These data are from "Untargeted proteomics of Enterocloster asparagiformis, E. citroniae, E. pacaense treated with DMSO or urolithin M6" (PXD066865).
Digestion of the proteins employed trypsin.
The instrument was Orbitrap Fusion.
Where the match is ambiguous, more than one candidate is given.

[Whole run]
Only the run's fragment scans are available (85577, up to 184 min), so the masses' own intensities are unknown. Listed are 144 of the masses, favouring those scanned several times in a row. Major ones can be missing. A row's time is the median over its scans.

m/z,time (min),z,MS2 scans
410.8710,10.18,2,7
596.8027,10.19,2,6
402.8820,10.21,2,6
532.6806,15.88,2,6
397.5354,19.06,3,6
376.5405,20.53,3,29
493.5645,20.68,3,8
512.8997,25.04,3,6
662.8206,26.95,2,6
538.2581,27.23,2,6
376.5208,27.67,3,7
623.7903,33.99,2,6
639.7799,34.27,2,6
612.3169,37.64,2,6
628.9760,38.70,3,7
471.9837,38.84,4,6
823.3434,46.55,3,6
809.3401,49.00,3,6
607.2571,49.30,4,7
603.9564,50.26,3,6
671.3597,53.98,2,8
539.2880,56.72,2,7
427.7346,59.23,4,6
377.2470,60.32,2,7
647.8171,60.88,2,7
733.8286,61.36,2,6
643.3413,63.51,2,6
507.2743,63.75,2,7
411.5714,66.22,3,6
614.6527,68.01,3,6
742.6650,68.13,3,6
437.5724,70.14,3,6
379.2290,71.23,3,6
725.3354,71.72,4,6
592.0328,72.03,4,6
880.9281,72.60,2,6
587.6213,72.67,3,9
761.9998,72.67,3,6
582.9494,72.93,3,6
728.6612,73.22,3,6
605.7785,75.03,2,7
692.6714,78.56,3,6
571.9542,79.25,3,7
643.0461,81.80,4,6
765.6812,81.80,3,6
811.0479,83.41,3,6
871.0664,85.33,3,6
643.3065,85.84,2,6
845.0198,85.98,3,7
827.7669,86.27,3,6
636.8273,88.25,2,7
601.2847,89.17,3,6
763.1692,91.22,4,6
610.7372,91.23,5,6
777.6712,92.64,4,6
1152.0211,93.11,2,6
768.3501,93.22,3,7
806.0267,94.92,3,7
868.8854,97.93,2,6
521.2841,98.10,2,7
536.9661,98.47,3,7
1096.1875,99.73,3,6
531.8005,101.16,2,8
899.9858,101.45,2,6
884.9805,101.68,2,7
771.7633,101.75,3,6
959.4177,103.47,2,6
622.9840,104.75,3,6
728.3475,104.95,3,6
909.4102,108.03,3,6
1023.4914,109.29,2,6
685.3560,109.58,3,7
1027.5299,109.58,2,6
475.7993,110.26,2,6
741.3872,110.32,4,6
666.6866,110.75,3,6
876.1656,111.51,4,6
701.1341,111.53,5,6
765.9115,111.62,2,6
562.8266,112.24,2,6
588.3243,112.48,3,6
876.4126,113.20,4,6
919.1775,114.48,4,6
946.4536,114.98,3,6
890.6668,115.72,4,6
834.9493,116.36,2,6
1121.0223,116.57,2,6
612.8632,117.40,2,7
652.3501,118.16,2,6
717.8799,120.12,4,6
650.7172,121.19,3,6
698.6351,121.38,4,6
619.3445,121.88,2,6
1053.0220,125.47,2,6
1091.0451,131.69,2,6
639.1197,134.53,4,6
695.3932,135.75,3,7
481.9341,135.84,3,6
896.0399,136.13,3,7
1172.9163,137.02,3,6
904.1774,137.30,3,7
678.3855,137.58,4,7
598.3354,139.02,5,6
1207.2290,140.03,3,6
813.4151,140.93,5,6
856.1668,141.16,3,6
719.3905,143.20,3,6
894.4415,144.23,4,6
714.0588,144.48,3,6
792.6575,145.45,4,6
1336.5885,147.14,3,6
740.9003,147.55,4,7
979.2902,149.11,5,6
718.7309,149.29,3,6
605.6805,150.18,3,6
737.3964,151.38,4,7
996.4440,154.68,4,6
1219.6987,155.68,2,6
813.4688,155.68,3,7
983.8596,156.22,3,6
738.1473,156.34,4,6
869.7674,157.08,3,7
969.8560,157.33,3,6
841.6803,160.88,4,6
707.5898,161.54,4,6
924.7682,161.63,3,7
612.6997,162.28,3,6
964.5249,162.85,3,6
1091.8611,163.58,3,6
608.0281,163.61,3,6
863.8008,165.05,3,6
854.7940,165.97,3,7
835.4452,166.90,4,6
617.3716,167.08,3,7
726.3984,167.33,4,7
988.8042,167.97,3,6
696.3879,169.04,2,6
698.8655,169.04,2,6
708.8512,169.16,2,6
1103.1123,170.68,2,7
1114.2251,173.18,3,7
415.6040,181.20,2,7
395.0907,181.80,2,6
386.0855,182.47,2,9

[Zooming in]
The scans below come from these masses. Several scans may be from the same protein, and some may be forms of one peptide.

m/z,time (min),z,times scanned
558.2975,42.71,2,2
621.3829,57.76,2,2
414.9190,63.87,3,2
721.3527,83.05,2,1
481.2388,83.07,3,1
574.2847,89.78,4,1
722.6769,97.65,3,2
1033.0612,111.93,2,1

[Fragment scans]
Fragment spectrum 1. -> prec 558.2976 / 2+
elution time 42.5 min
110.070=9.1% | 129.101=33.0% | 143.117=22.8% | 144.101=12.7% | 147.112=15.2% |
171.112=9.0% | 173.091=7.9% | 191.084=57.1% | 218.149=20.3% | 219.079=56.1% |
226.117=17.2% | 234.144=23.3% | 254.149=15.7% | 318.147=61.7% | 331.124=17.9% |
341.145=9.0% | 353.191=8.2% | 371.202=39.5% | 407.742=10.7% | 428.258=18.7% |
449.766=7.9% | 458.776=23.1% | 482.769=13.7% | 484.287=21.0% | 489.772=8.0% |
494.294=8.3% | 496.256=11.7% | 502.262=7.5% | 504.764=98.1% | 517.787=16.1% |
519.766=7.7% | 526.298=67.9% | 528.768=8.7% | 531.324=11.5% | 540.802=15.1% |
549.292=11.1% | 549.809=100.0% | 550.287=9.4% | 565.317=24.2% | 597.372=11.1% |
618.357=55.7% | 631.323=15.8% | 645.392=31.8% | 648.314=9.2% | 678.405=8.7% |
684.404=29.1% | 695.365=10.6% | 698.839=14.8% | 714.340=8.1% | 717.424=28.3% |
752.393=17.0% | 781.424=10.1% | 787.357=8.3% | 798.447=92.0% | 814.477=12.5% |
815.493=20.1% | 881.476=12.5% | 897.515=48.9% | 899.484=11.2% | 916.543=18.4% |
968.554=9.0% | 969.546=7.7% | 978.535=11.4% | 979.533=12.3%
Proposed sequence: M[Oxidation]AVNSIIHSK
Estimated confidence: firm
Protein: Aldehyde-alcohol dehydrogenase (adhE, A0ABV1D561, Enterocloster hominis)
Ion assignments: {"y1": 147.112, "y2": 234.144, "y3": 371.202, "y4": 484.287, "y5": 597.372, "y6": 684.404, "y7": 798.447, "y8": 897.515, "y9": 968.554, "b2": 219.079, "b3": 318.147, "y1-H2O": 129.101, "y3-H2O": 353.191, "y7-NH3": 781.424, "b3-CH4SO": 254.149, "a2": 191.084, "parent-CH4SO 2+": 526.298, "parent-H2O 2+": 549.292, "immonium H": 110.070}
Likely also present: AVNKGEDDKVSTALAR (3+, m/z 558.63): b2 171.112, y5 531.324, y6 618.357, b7 714.340, y7 717.424

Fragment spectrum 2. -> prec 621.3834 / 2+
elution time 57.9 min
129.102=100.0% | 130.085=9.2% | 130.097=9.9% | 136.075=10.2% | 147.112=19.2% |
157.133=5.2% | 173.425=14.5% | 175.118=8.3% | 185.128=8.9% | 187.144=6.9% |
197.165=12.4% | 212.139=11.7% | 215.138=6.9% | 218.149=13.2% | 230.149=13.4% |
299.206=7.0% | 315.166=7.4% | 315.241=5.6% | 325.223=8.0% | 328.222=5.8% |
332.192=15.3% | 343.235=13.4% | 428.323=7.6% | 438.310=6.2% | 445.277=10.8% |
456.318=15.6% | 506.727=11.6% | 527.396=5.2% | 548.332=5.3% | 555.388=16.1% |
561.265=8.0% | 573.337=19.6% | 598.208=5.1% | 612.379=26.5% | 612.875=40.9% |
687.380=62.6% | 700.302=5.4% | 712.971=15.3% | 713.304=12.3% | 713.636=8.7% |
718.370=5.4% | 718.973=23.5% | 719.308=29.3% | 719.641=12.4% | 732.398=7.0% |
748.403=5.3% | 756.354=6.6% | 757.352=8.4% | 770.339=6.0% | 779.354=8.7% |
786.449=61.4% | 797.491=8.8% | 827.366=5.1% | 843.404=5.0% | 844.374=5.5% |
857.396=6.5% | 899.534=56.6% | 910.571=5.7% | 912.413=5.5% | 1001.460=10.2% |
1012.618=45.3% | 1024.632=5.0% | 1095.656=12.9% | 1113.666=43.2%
Proposed sequence: KTILVNGALNAK
Estimated confidence: firm
Protein: Aldehyde-alcohol dehydrogenase (adhE, A0ABV1D561, Enterocloster hominis)
Ion assignments: {"y1": 147.112, "y2": 218.149, "y3": 332.192, "y4": 445.277, "y6": 573.337, "y7": 687.380, "y8": 786.449, "y9": 899.534, "y10": 1012.618, "y11": 1113.666, "b2": 230.149, "b3": 343.235, "b4": 456.318, "b5": 555.388, "b8": 797.491, "b9": 910.571, "b11": 1095.656, "b11 2+": 548.332, "y1-H2O": 129.102, "y1-NH3": 130.085, "y3-NH3": 315.166, "b2-H2O": 212.139, "b3-H2O": 325.223, "b4-H2O": 438.310, "a3": 315.241, "a4": 428.323, "a5": 527.396, "parent-H2O 2+": 612.379, "parent-NH3 2+": 612.875, "internal AL-CO": 157.133, "internal AL": 185.128, "internal TI-CO": 187.144, "internal TI": 215.138, "internal TIL": 328.222}

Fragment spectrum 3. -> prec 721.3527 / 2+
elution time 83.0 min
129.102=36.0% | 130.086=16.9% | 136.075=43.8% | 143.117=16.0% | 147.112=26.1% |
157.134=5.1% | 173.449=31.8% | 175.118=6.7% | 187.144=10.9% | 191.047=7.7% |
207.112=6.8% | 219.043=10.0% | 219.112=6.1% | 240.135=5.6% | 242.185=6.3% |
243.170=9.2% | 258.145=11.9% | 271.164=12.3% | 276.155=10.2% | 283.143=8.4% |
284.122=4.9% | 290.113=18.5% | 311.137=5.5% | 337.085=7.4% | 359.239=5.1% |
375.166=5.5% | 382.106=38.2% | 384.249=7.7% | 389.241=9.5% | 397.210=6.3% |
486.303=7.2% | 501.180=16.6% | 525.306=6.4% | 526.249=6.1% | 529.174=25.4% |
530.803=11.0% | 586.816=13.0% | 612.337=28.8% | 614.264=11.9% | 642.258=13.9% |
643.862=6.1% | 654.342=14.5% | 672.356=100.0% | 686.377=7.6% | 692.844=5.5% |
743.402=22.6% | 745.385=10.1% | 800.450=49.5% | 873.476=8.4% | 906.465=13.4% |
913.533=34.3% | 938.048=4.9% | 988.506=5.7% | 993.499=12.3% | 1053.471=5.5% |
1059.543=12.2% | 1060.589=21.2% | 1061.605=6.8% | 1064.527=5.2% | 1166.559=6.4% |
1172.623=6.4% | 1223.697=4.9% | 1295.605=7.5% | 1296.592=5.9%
Proposed sequence: GC[+58.0055]YFLKPGEIEK
Estimated confidence: good
Protein: Aldehyde-alcohol dehydrogenase (adhE, A0ABV1D561, Enterocloster hominis)
Ion assignments: {"y1": 147.112, "y2": 276.155, "y3": 389.241, "y6": 672.356, "y7": 800.450, "y8": 913.533, "y9 2+": 530.803, "y10 2+": 612.337, "y11 2+": 692.844, "b2": 219.043, "b3": 382.106, "b4": 529.174, "b5": 642.258, "b9": 1053.471, "b10": 1166.559, "b11": 1295.605, "y1-H2O": 129.102, "y1-NH3": 130.086, "y2-H2O": 258.145, "y6-H2O": 654.342, "a2": 191.047, "a4": 501.180, "a5": 614.264, "internal LK": 242.185, "internal YF-CO": 283.143, "internal PGE": 284.122, "internal YF": 311.137, "internal PGEI": 397.210, "internal FLKP": 486.303, "internal PGEIE": 526.249, "immonium Y": 136.075}

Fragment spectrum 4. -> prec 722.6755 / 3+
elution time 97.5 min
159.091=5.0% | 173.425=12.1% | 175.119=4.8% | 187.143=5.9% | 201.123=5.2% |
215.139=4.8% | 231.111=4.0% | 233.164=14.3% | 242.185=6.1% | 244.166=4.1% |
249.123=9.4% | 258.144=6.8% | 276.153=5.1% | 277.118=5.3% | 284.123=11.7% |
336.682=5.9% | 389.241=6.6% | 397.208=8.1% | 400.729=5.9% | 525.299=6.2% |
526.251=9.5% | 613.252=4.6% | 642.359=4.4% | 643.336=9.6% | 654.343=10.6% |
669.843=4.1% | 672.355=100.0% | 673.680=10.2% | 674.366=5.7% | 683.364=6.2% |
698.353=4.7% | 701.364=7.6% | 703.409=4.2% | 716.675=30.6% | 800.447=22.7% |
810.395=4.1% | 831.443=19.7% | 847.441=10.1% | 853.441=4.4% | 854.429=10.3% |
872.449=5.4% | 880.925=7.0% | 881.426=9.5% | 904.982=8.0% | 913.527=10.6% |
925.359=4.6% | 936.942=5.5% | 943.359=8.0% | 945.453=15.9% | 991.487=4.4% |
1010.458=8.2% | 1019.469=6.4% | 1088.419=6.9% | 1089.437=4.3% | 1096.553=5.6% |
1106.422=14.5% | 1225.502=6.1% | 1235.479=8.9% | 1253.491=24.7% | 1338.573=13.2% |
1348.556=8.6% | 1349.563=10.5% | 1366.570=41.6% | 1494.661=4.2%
Against scan 3, the neutral mass is about 724.31 Da heavier. Shared peaks include that scan's y2, y3, y6, y7 and y8. Shifted by that mass: scan 3's b2 to 943.359 (b7 here), b3 to 1106.422 (b8 here), b4 to 1253.491 (b9 here), b5 to 1366.570 (b10 here).
Proposed sequence: EFEYRGC[+58.0055]YFLKPGEIEK
Estimated confidence: good
Protein: Aldehyde-alcohol dehydrogenase (adhE, A0ABV1D561, Enterocloster hominis)
Ion assignments: {"y2": 276.153, "y3": 389.241, "y6": 672.355, "y6 2+": 336.682, "y7": 800.447, "y7 2+": 400.729, "y8": 913.527, "y14 2+": 880.925, "y15 2+": 945.453, "b2": 277.118, "b7": 943.359, "b8": 1106.422, "b9": 1253.491, "b10": 1366.570, "b11": 1494.661, "b16 2+": 1010.458, "y2-H2O": 258.144, "y6-H2O": 654.343, "b7-H2O": 925.359, "b8-H2O": 1088.419, "b9-H2O": 1235.479, "b10-H2O": 1348.556, "b10-NH3": 1349.563, "b15-H2O 2+": 936.942, "a2": 249.123, "a9": 1225.502, "a10": 1338.573, "parent-H2O 3+": 716.675, "internal LK": 242.185, "internal PGE": 284.123, "internal PGEI": 397.208, "internal PGEIE": 526.251, "y14 2+ isotope": 881.426}

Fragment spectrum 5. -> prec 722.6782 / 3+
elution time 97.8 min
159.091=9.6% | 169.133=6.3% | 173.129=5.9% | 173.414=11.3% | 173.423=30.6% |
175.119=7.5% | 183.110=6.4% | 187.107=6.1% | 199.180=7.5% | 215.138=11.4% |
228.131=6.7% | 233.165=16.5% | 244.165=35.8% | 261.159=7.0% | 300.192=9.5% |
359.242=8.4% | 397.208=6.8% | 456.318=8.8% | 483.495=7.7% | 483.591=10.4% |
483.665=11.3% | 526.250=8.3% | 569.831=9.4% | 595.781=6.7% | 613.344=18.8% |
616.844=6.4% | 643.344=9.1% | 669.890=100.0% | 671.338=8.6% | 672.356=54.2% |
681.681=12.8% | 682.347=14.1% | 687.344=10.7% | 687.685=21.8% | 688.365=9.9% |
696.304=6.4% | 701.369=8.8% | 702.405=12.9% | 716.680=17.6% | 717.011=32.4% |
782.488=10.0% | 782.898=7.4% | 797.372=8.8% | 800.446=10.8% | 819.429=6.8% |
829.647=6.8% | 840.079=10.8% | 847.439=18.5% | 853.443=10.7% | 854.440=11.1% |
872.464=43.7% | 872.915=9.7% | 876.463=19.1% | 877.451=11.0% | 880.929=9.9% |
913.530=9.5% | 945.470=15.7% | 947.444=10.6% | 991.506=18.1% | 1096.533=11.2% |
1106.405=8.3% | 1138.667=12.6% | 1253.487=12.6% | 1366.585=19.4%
Same precursor as scan 4 and at about the same time. The peaks in common include scan 4's b8, b9, b10, y6, y7, y8, y14 2+ and y15 2+.
Proposed sequence: EFEYRGC[+58.0055]YFLKPGEIEK
Estimated confidence: good
Protein: Aldehyde-alcohol dehydrogenase (adhE, A0ABV1D561, Enterocloster hominis)
Ion assignments: {"y6": 672.356, "y7": 800.446, "y8": 913.530, "y14 2+": 880.929, "y15 2+": 945.470, "b8": 1106.405, "b9": 1253.487, "b10": 1366.585, "parent-H2O 3+": 716.680, "parent-NH3 3+": 717.011, "internal PGEI": 397.208, "internal PGEIE": 526.250}

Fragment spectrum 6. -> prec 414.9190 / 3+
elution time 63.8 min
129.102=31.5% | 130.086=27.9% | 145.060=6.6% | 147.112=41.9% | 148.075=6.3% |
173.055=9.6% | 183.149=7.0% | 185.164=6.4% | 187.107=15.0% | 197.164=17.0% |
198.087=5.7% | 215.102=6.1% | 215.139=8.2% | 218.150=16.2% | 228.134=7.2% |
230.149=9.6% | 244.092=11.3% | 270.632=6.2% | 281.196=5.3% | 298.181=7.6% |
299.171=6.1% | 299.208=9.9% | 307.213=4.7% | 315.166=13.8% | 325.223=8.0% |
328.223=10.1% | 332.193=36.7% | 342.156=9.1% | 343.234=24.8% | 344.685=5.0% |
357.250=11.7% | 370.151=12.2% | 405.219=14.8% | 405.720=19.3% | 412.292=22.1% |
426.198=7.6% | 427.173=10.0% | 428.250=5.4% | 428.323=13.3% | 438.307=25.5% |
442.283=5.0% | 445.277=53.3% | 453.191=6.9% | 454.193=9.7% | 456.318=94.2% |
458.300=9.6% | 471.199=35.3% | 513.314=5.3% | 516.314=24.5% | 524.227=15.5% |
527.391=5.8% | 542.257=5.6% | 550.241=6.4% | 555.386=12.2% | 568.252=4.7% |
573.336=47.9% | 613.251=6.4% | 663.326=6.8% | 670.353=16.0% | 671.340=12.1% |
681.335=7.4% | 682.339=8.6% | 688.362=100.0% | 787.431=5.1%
Relative to scan 2, the neutral mass is about 0.98 Da heavier. Shared peaks include that scan's b3, b4, b5, y1, y2, y3, y4 and y6. Shifted by that mass: scan 2's y7 to 688.362, y8 to 787.431.
Proposed sequence: KTILVN[Deamidated]GALNAK
Estimated confidence: firm
Protein: Aldehyde-alcohol dehydrogenase (adhE, A0ABV1D561, Enterocloster hominis)
Ion assignments: {"y1": 147.112, "y2": 218.150, "y3": 332.193, "y4": 445.277, "y5": 516.314, "y6": 573.336, "y7": 688.362, "y7 2+": 344.685, "y8": 787.431, "b2": 230.149, "b3": 343.234, "b4": 456.318, "b5": 555.386, "y1-H2O": 129.102, "y1-NH3": 130.086, "y3-NH3": 315.166, "y4-NH3": 428.250, "y7-NH3": 671.340, "b3-H2O": 325.223, "b4-H2O": 438.307, "a4": 428.323, "a5": 527.391, "internal N[Deamidated]G-CO": 145.060, "internal N[Deamidated]G": 173.055, "internal VN[Deamidated]-CO": 187.107, "internal VN[Deamidated]": 215.102, "internal TI": 215.139, "internal LN": 228.134, "internal N[Deamidated]GA": 244.092, "internal ALN": 299.171, "internal TIL": 328.223}

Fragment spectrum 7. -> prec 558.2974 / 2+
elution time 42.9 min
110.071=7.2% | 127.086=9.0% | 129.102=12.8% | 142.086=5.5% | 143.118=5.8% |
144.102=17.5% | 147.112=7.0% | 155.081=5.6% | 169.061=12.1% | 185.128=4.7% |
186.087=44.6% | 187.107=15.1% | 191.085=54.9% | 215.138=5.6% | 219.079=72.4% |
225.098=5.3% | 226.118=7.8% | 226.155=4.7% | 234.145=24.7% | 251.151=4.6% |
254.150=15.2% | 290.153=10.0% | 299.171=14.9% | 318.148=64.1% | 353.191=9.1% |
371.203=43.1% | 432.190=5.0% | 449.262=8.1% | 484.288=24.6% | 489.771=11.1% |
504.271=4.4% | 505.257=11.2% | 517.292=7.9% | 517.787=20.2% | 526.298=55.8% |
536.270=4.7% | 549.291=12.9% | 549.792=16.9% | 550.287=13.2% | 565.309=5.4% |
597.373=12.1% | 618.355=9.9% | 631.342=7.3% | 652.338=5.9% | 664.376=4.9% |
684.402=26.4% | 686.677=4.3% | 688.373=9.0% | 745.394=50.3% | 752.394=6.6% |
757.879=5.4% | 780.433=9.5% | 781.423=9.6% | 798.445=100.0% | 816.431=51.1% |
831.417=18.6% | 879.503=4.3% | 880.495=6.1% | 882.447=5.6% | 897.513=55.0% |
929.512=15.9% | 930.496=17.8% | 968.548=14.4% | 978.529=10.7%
The same precursor as scan 1 and at about the same time. The peaks in common include that scan's y2, y3, y4, y5, y6, y7, y8 and y9.
Proposed sequence: M[Oxidation]AVNSIIHSK
Estimated confidence: firm
Protein: Aldehyde-alcohol dehydrogenase (adhE, A0ABV1D561, Enterocloster hominis)
Ion assignments: {"y1": 147.112, "y2": 234.145, "y3": 371.203, "y4": 484.288, "y5": 597.373, "y6": 684.402, "y7": 798.445, "y8": 897.513, "y8 2+": 449.262, "y9": 968.548, "b2": 219.079, "b3": 318.148, "b4": 432.190, "b7": 745.394, "b8": 882.447, "y1-H2O": 129.102, "y3-H2O": 353.191, "y7-H2O": 780.433, "y7-NH3": 781.423, "y8-H2O": 879.503, "y8-NH3": 880.495, "b2-CH4SO": 155.081, "b3-CH4SO": 254.150, "a2": 191.085, "a3": 290.153, "parent-CH4SO 2+": 526.298, "parent-H2O 2+": 549.291, "internal HS": 225.098, "internal IH": 251.151, "immonium H": 110.071, "parent-H2O 2+ isotope": 549.792}

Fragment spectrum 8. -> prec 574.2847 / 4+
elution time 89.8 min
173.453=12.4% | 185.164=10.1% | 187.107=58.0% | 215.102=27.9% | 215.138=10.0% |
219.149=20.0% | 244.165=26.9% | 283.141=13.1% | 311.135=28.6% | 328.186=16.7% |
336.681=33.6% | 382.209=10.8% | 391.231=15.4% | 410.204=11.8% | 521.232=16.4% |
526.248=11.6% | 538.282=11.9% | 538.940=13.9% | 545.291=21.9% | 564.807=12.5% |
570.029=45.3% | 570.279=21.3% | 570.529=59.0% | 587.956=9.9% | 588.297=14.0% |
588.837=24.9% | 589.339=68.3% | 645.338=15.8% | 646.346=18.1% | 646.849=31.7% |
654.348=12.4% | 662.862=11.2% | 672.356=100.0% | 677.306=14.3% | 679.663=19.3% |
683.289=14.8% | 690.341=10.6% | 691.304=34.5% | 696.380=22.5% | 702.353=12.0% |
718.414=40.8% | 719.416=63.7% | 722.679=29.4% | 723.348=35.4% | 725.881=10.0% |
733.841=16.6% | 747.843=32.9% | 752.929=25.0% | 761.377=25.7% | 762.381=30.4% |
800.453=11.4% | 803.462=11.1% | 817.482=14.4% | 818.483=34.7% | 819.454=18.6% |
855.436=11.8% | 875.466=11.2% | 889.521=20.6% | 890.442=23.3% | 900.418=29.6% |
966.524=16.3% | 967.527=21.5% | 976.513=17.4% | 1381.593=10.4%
Compared with scan 5, this peptide measures about 128.10 Da heavier. The peaks in common include scan 5's y6 and y7. Shifted by that mass: scan 5's b9 to 1381.593 (b10 here).
Proposed sequence: KEFEYRGC[+58.0055]YFLKPGEIEK
Estimated confidence: tentative
Protein: Aldehyde-alcohol dehydrogenase (adhE, A0ABV1D561, Enterocloster hominis), if the peptide is right
Ion assignments: {"y6": 672.356, "y6 2+": 336.681, "y7": 800.453, "y16 3+": 679.663, "y17 3+": 722.679, "b10": 1381.593, "b10 2+": 691.304, "b11 2+": 747.843, "y6-H2O": 654.348, "parent-NH3 4+": 570.029, "internal PGEIE": 526.248, "parent-NH3 4+ isotope": 570.279}

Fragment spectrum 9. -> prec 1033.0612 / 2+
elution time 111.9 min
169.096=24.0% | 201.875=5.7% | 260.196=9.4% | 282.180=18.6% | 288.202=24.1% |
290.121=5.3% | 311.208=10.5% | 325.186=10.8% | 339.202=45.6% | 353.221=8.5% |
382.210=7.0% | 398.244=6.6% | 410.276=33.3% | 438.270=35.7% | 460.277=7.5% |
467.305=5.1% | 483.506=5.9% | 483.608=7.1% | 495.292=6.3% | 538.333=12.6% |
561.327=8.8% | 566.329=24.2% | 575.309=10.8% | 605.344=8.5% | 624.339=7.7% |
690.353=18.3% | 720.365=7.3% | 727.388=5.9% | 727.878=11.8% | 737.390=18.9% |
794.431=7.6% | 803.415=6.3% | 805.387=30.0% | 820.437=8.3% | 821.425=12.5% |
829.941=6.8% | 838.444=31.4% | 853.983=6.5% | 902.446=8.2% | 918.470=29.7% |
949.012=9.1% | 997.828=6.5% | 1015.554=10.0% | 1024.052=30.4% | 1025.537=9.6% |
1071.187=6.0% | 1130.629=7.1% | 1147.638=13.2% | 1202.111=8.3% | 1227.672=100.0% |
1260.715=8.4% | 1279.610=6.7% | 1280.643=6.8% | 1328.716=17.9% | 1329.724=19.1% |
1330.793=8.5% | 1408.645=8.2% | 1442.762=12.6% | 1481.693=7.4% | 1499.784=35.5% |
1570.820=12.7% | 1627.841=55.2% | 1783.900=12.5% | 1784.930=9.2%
Proposed sequence: PALGVGAGNTPVIIDETAEIK
Estimated confidence: firm
Protein: Aldehyde-alcohol dehydrogenase (adhE, A0ABV1D561, Enterocloster hominis)
Ion assignments: {"y2": 260.196, "y4": 460.277, "y5": 561.327, "y6": 690.353, "y7": 805.387, "y8": 918.470, "y10": 1130.629, "y11": 1227.672, "y12": 1328.716, "y13": 1442.762, "y14": 1499.784, "y15": 1570.820, "y16": 1627.841, "y18": 1783.900, "y19 2+": 949.012, "b2": 169.096, "b3": 282.180, "b4": 339.202, "b5": 438.270, "b6": 495.292, "b7": 566.329, "b9": 737.390, "b10": 838.444, "b13": 1147.638, "b14": 1260.715, "b8-H2O": 605.344, "b9-NH3": 720.365, "b10-H2O": 820.437, "b10-NH3": 821.425, "a4": 311.208, "a5": 410.276, "a7": 538.333, "parent-H2O 2+": 1024.052, "y12 isotope": 1329.724}

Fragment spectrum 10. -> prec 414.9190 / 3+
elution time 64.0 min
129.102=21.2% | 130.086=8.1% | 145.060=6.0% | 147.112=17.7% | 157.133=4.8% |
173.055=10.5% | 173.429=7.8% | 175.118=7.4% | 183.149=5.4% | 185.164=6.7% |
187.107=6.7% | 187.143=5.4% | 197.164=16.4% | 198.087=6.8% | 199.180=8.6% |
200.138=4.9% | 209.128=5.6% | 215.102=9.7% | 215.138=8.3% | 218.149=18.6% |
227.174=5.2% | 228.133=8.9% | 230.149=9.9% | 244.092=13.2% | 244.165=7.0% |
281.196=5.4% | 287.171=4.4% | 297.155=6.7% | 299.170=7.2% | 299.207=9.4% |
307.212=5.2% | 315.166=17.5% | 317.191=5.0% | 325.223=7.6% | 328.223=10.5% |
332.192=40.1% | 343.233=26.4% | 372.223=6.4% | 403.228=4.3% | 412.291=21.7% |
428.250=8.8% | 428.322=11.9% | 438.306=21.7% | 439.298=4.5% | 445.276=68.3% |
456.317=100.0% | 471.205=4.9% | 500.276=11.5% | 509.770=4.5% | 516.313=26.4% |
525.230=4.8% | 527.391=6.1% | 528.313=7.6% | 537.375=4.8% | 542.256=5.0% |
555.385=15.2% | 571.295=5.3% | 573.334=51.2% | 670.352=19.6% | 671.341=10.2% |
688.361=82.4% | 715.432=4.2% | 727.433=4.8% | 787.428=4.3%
Same precursor as scan 6 and at about the same time. Recurring here: that scan's y1, y2, y3, y4, y5, y6, y7 and y8.
Proposed sequence: KTILVN[Deamidated]GALNAK
Estimated confidence: firm
Protein: Aldehyde-alcohol dehydrogenase (adhE, A0ABV1D561, Enterocloster hominis)
Ion assignments: {"y1": 147.112, "y2": 218.149, "y3": 332.192, "y4": 445.276, "y5": 516.313, "y6": 573.334, "y6 2+": 287.171, "y7": 688.361, "y8": 787.428, "b2": 230.149, "b3": 343.233, "b4": 456.317, "b5": 555.385, "b7": 727.433, "y1-H2O": 129.102, "y1-NH3": 130.086, "y2-H2O": 200.138, "y3-NH3": 315.166, "y4-NH3": 428.250, "y7-NH3": 671.341, "b3-H2O": 325.223, "b4-H2O": 438.306, "b5-H2O": 537.375, "a4": 428.322, "a5": 527.391, "internal N[Deamidated]G-CO": 145.060, "internal N[Deamidated]G": 173.055, "internal VN[Deamidated]-CO": 187.107, "internal TI-CO": 187.143, "internal IL-CO": 199.180, "internal VN[Deamidated]": 215.102, "internal TI": 215.138, "internal IL": 227.174, "internal LN": 228.133, "internal N[Deamidated]GA": 244.092, "internal ALN": 299.170, "internal TIL": 328.223}

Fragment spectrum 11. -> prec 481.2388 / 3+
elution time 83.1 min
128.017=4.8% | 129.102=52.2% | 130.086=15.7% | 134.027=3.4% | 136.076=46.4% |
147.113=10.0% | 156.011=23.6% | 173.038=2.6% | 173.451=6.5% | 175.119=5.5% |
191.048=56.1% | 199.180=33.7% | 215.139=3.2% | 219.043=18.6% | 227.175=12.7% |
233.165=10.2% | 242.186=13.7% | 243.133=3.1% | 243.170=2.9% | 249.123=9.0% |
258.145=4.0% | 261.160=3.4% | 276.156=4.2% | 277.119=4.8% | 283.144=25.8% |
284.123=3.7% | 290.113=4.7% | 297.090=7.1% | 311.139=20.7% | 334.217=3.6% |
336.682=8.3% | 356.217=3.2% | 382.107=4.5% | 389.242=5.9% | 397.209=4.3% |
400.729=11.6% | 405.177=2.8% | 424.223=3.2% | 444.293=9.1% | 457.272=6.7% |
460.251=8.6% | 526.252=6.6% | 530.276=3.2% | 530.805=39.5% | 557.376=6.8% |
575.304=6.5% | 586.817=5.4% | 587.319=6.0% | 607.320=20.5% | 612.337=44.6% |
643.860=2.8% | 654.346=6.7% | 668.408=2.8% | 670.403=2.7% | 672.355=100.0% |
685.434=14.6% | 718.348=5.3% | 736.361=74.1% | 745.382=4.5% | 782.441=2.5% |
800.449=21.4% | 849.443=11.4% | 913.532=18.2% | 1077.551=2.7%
The same neutral mass as scan 3, at another charge and at about the same time. The peaks in common include scan 3's y1, y2, y3, y6, y7, y8, y9 2+ and y10 2+.
Proposed sequence: GC[+58.0055]YFLKPGEIEK
Estimated confidence: good
Protein: Aldehyde-alcohol dehydrogenase (adhE, A0ABV1D561, Enterocloster hominis)
Ion assignments: {"y1": 147.113, "y2": 276.156, "y3": 389.242, "y5": 575.304, "y6": 672.355, "y6 2+": 336.682, "y7": 800.449, "y7 2+": 400.729, "y8": 913.532, "y8 2+": 457.272, "y9 2+": 530.805, "y10 2+": 612.337, "b2": 219.043, "b3": 382.107, "y1-H2O": 129.102, "y1-NH3": 130.086, "y2-H2O": 258.145, "y6-H2O": 654.346, "y7-H2O": 782.441, "a2": 191.048, "internal EI-CO": 215.139, "internal FL-CO": 233.165, "internal LK": 242.186, "internal EI": 243.133, "internal FL": 261.160, "internal YF-CO": 283.144, "internal PGE": 284.123, "internal YF": 311.139, "internal PGEI": 397.209, "internal YFL": 424.223, "internal PGEIE": 526.252, "immonium Y": 136.076}

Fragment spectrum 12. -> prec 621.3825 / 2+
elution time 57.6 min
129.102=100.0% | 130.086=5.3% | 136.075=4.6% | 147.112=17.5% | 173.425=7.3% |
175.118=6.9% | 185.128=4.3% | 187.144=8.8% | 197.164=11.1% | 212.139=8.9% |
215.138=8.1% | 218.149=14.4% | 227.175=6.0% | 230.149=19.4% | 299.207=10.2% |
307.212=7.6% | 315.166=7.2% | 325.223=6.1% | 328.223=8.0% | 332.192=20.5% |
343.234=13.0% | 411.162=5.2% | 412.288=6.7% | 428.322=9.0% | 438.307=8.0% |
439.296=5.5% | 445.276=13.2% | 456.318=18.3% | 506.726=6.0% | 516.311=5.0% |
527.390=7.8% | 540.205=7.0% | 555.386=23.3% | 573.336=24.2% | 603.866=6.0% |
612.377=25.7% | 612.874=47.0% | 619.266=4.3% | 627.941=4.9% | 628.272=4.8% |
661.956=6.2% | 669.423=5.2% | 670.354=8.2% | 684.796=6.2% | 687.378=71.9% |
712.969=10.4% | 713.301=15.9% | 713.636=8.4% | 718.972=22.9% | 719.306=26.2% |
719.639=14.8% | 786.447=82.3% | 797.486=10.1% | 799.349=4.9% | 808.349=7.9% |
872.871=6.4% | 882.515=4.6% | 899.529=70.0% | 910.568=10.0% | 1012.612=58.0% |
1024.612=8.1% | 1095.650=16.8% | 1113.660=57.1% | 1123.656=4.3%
Same precursor as scan 2 and at about the same time. Recurring here: that scan's y3, y4, y6, y7, y8, y9, y10 and y11.
Proposed sequence: KTILVNGALNAK
Estimated confidence: firm
Protein: Aldehyde-alcohol dehydrogenase (adhE, A0ABV1D561, Enterocloster hominis)
Ion assignments: {"y1": 147.112, "y2": 218.149, "y3": 332.192, "y4": 445.276, "y5": 516.311, "y6": 573.336, "y7": 687.378, "y8": 786.447, "y9": 899.529, "y10": 1012.612, "y11": 1113.660, "b2": 230.149, "b3": 343.234, "b4": 456.318, "b5": 555.386, "b6": 669.423, "b8": 797.486, "b9": 910.568, "b10": 1024.612, "b11": 1095.650, "y1-H2O": 129.102, "y1-NH3": 130.086, "y3-NH3": 315.166, "y7-NH3": 670.354, "b2-H2O": 212.139, "b3-H2O": 325.223, "b4-H2O": 438.307, "a4": 428.322, "a5": 527.390, "parent-H2O 2+": 612.377, "parent-NH3 2+": 612.874, "internal AL": 185.128, "internal TI-CO": 187.144, "internal TI": 215.138, "internal IL": 227.175, "internal TIL": 328.223}

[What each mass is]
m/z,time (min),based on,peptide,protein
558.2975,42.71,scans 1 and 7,M[Oxidation]AVNSIIHSK,adhE
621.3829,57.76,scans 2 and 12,KTILVNGALNAK,adhE
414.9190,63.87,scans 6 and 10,KTILVN[Deamidated]GALNAK,adhE
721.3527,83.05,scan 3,GC[+58.0055]YFLKPGEIEK,adhE
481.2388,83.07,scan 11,GC[+58.0055]YFLKPGEIEK,adhE
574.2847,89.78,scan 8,KEFEYRGC[+58.0055]YFLKPGEIEK (uncertain),"adhE, if the peptide is right"
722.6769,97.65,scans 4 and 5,EFEYRGC[+58.0055]YFLKPGEIEK,adhE
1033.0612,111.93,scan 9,PALGVGAGNTPVIIDETAEIK,adhE

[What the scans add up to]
- Scans 1, 2, 3, 4, 5, 6, 7, 9, 10, 11 and 12: 5 peptides of Aldehyde-alcohol dehydrogenase (adhE, A0ABV1D561, Enterocloster hominis). These scans cover residues 216-246, 273-289 and 292-303 of its 870 residues. Scan 8 may belong here too.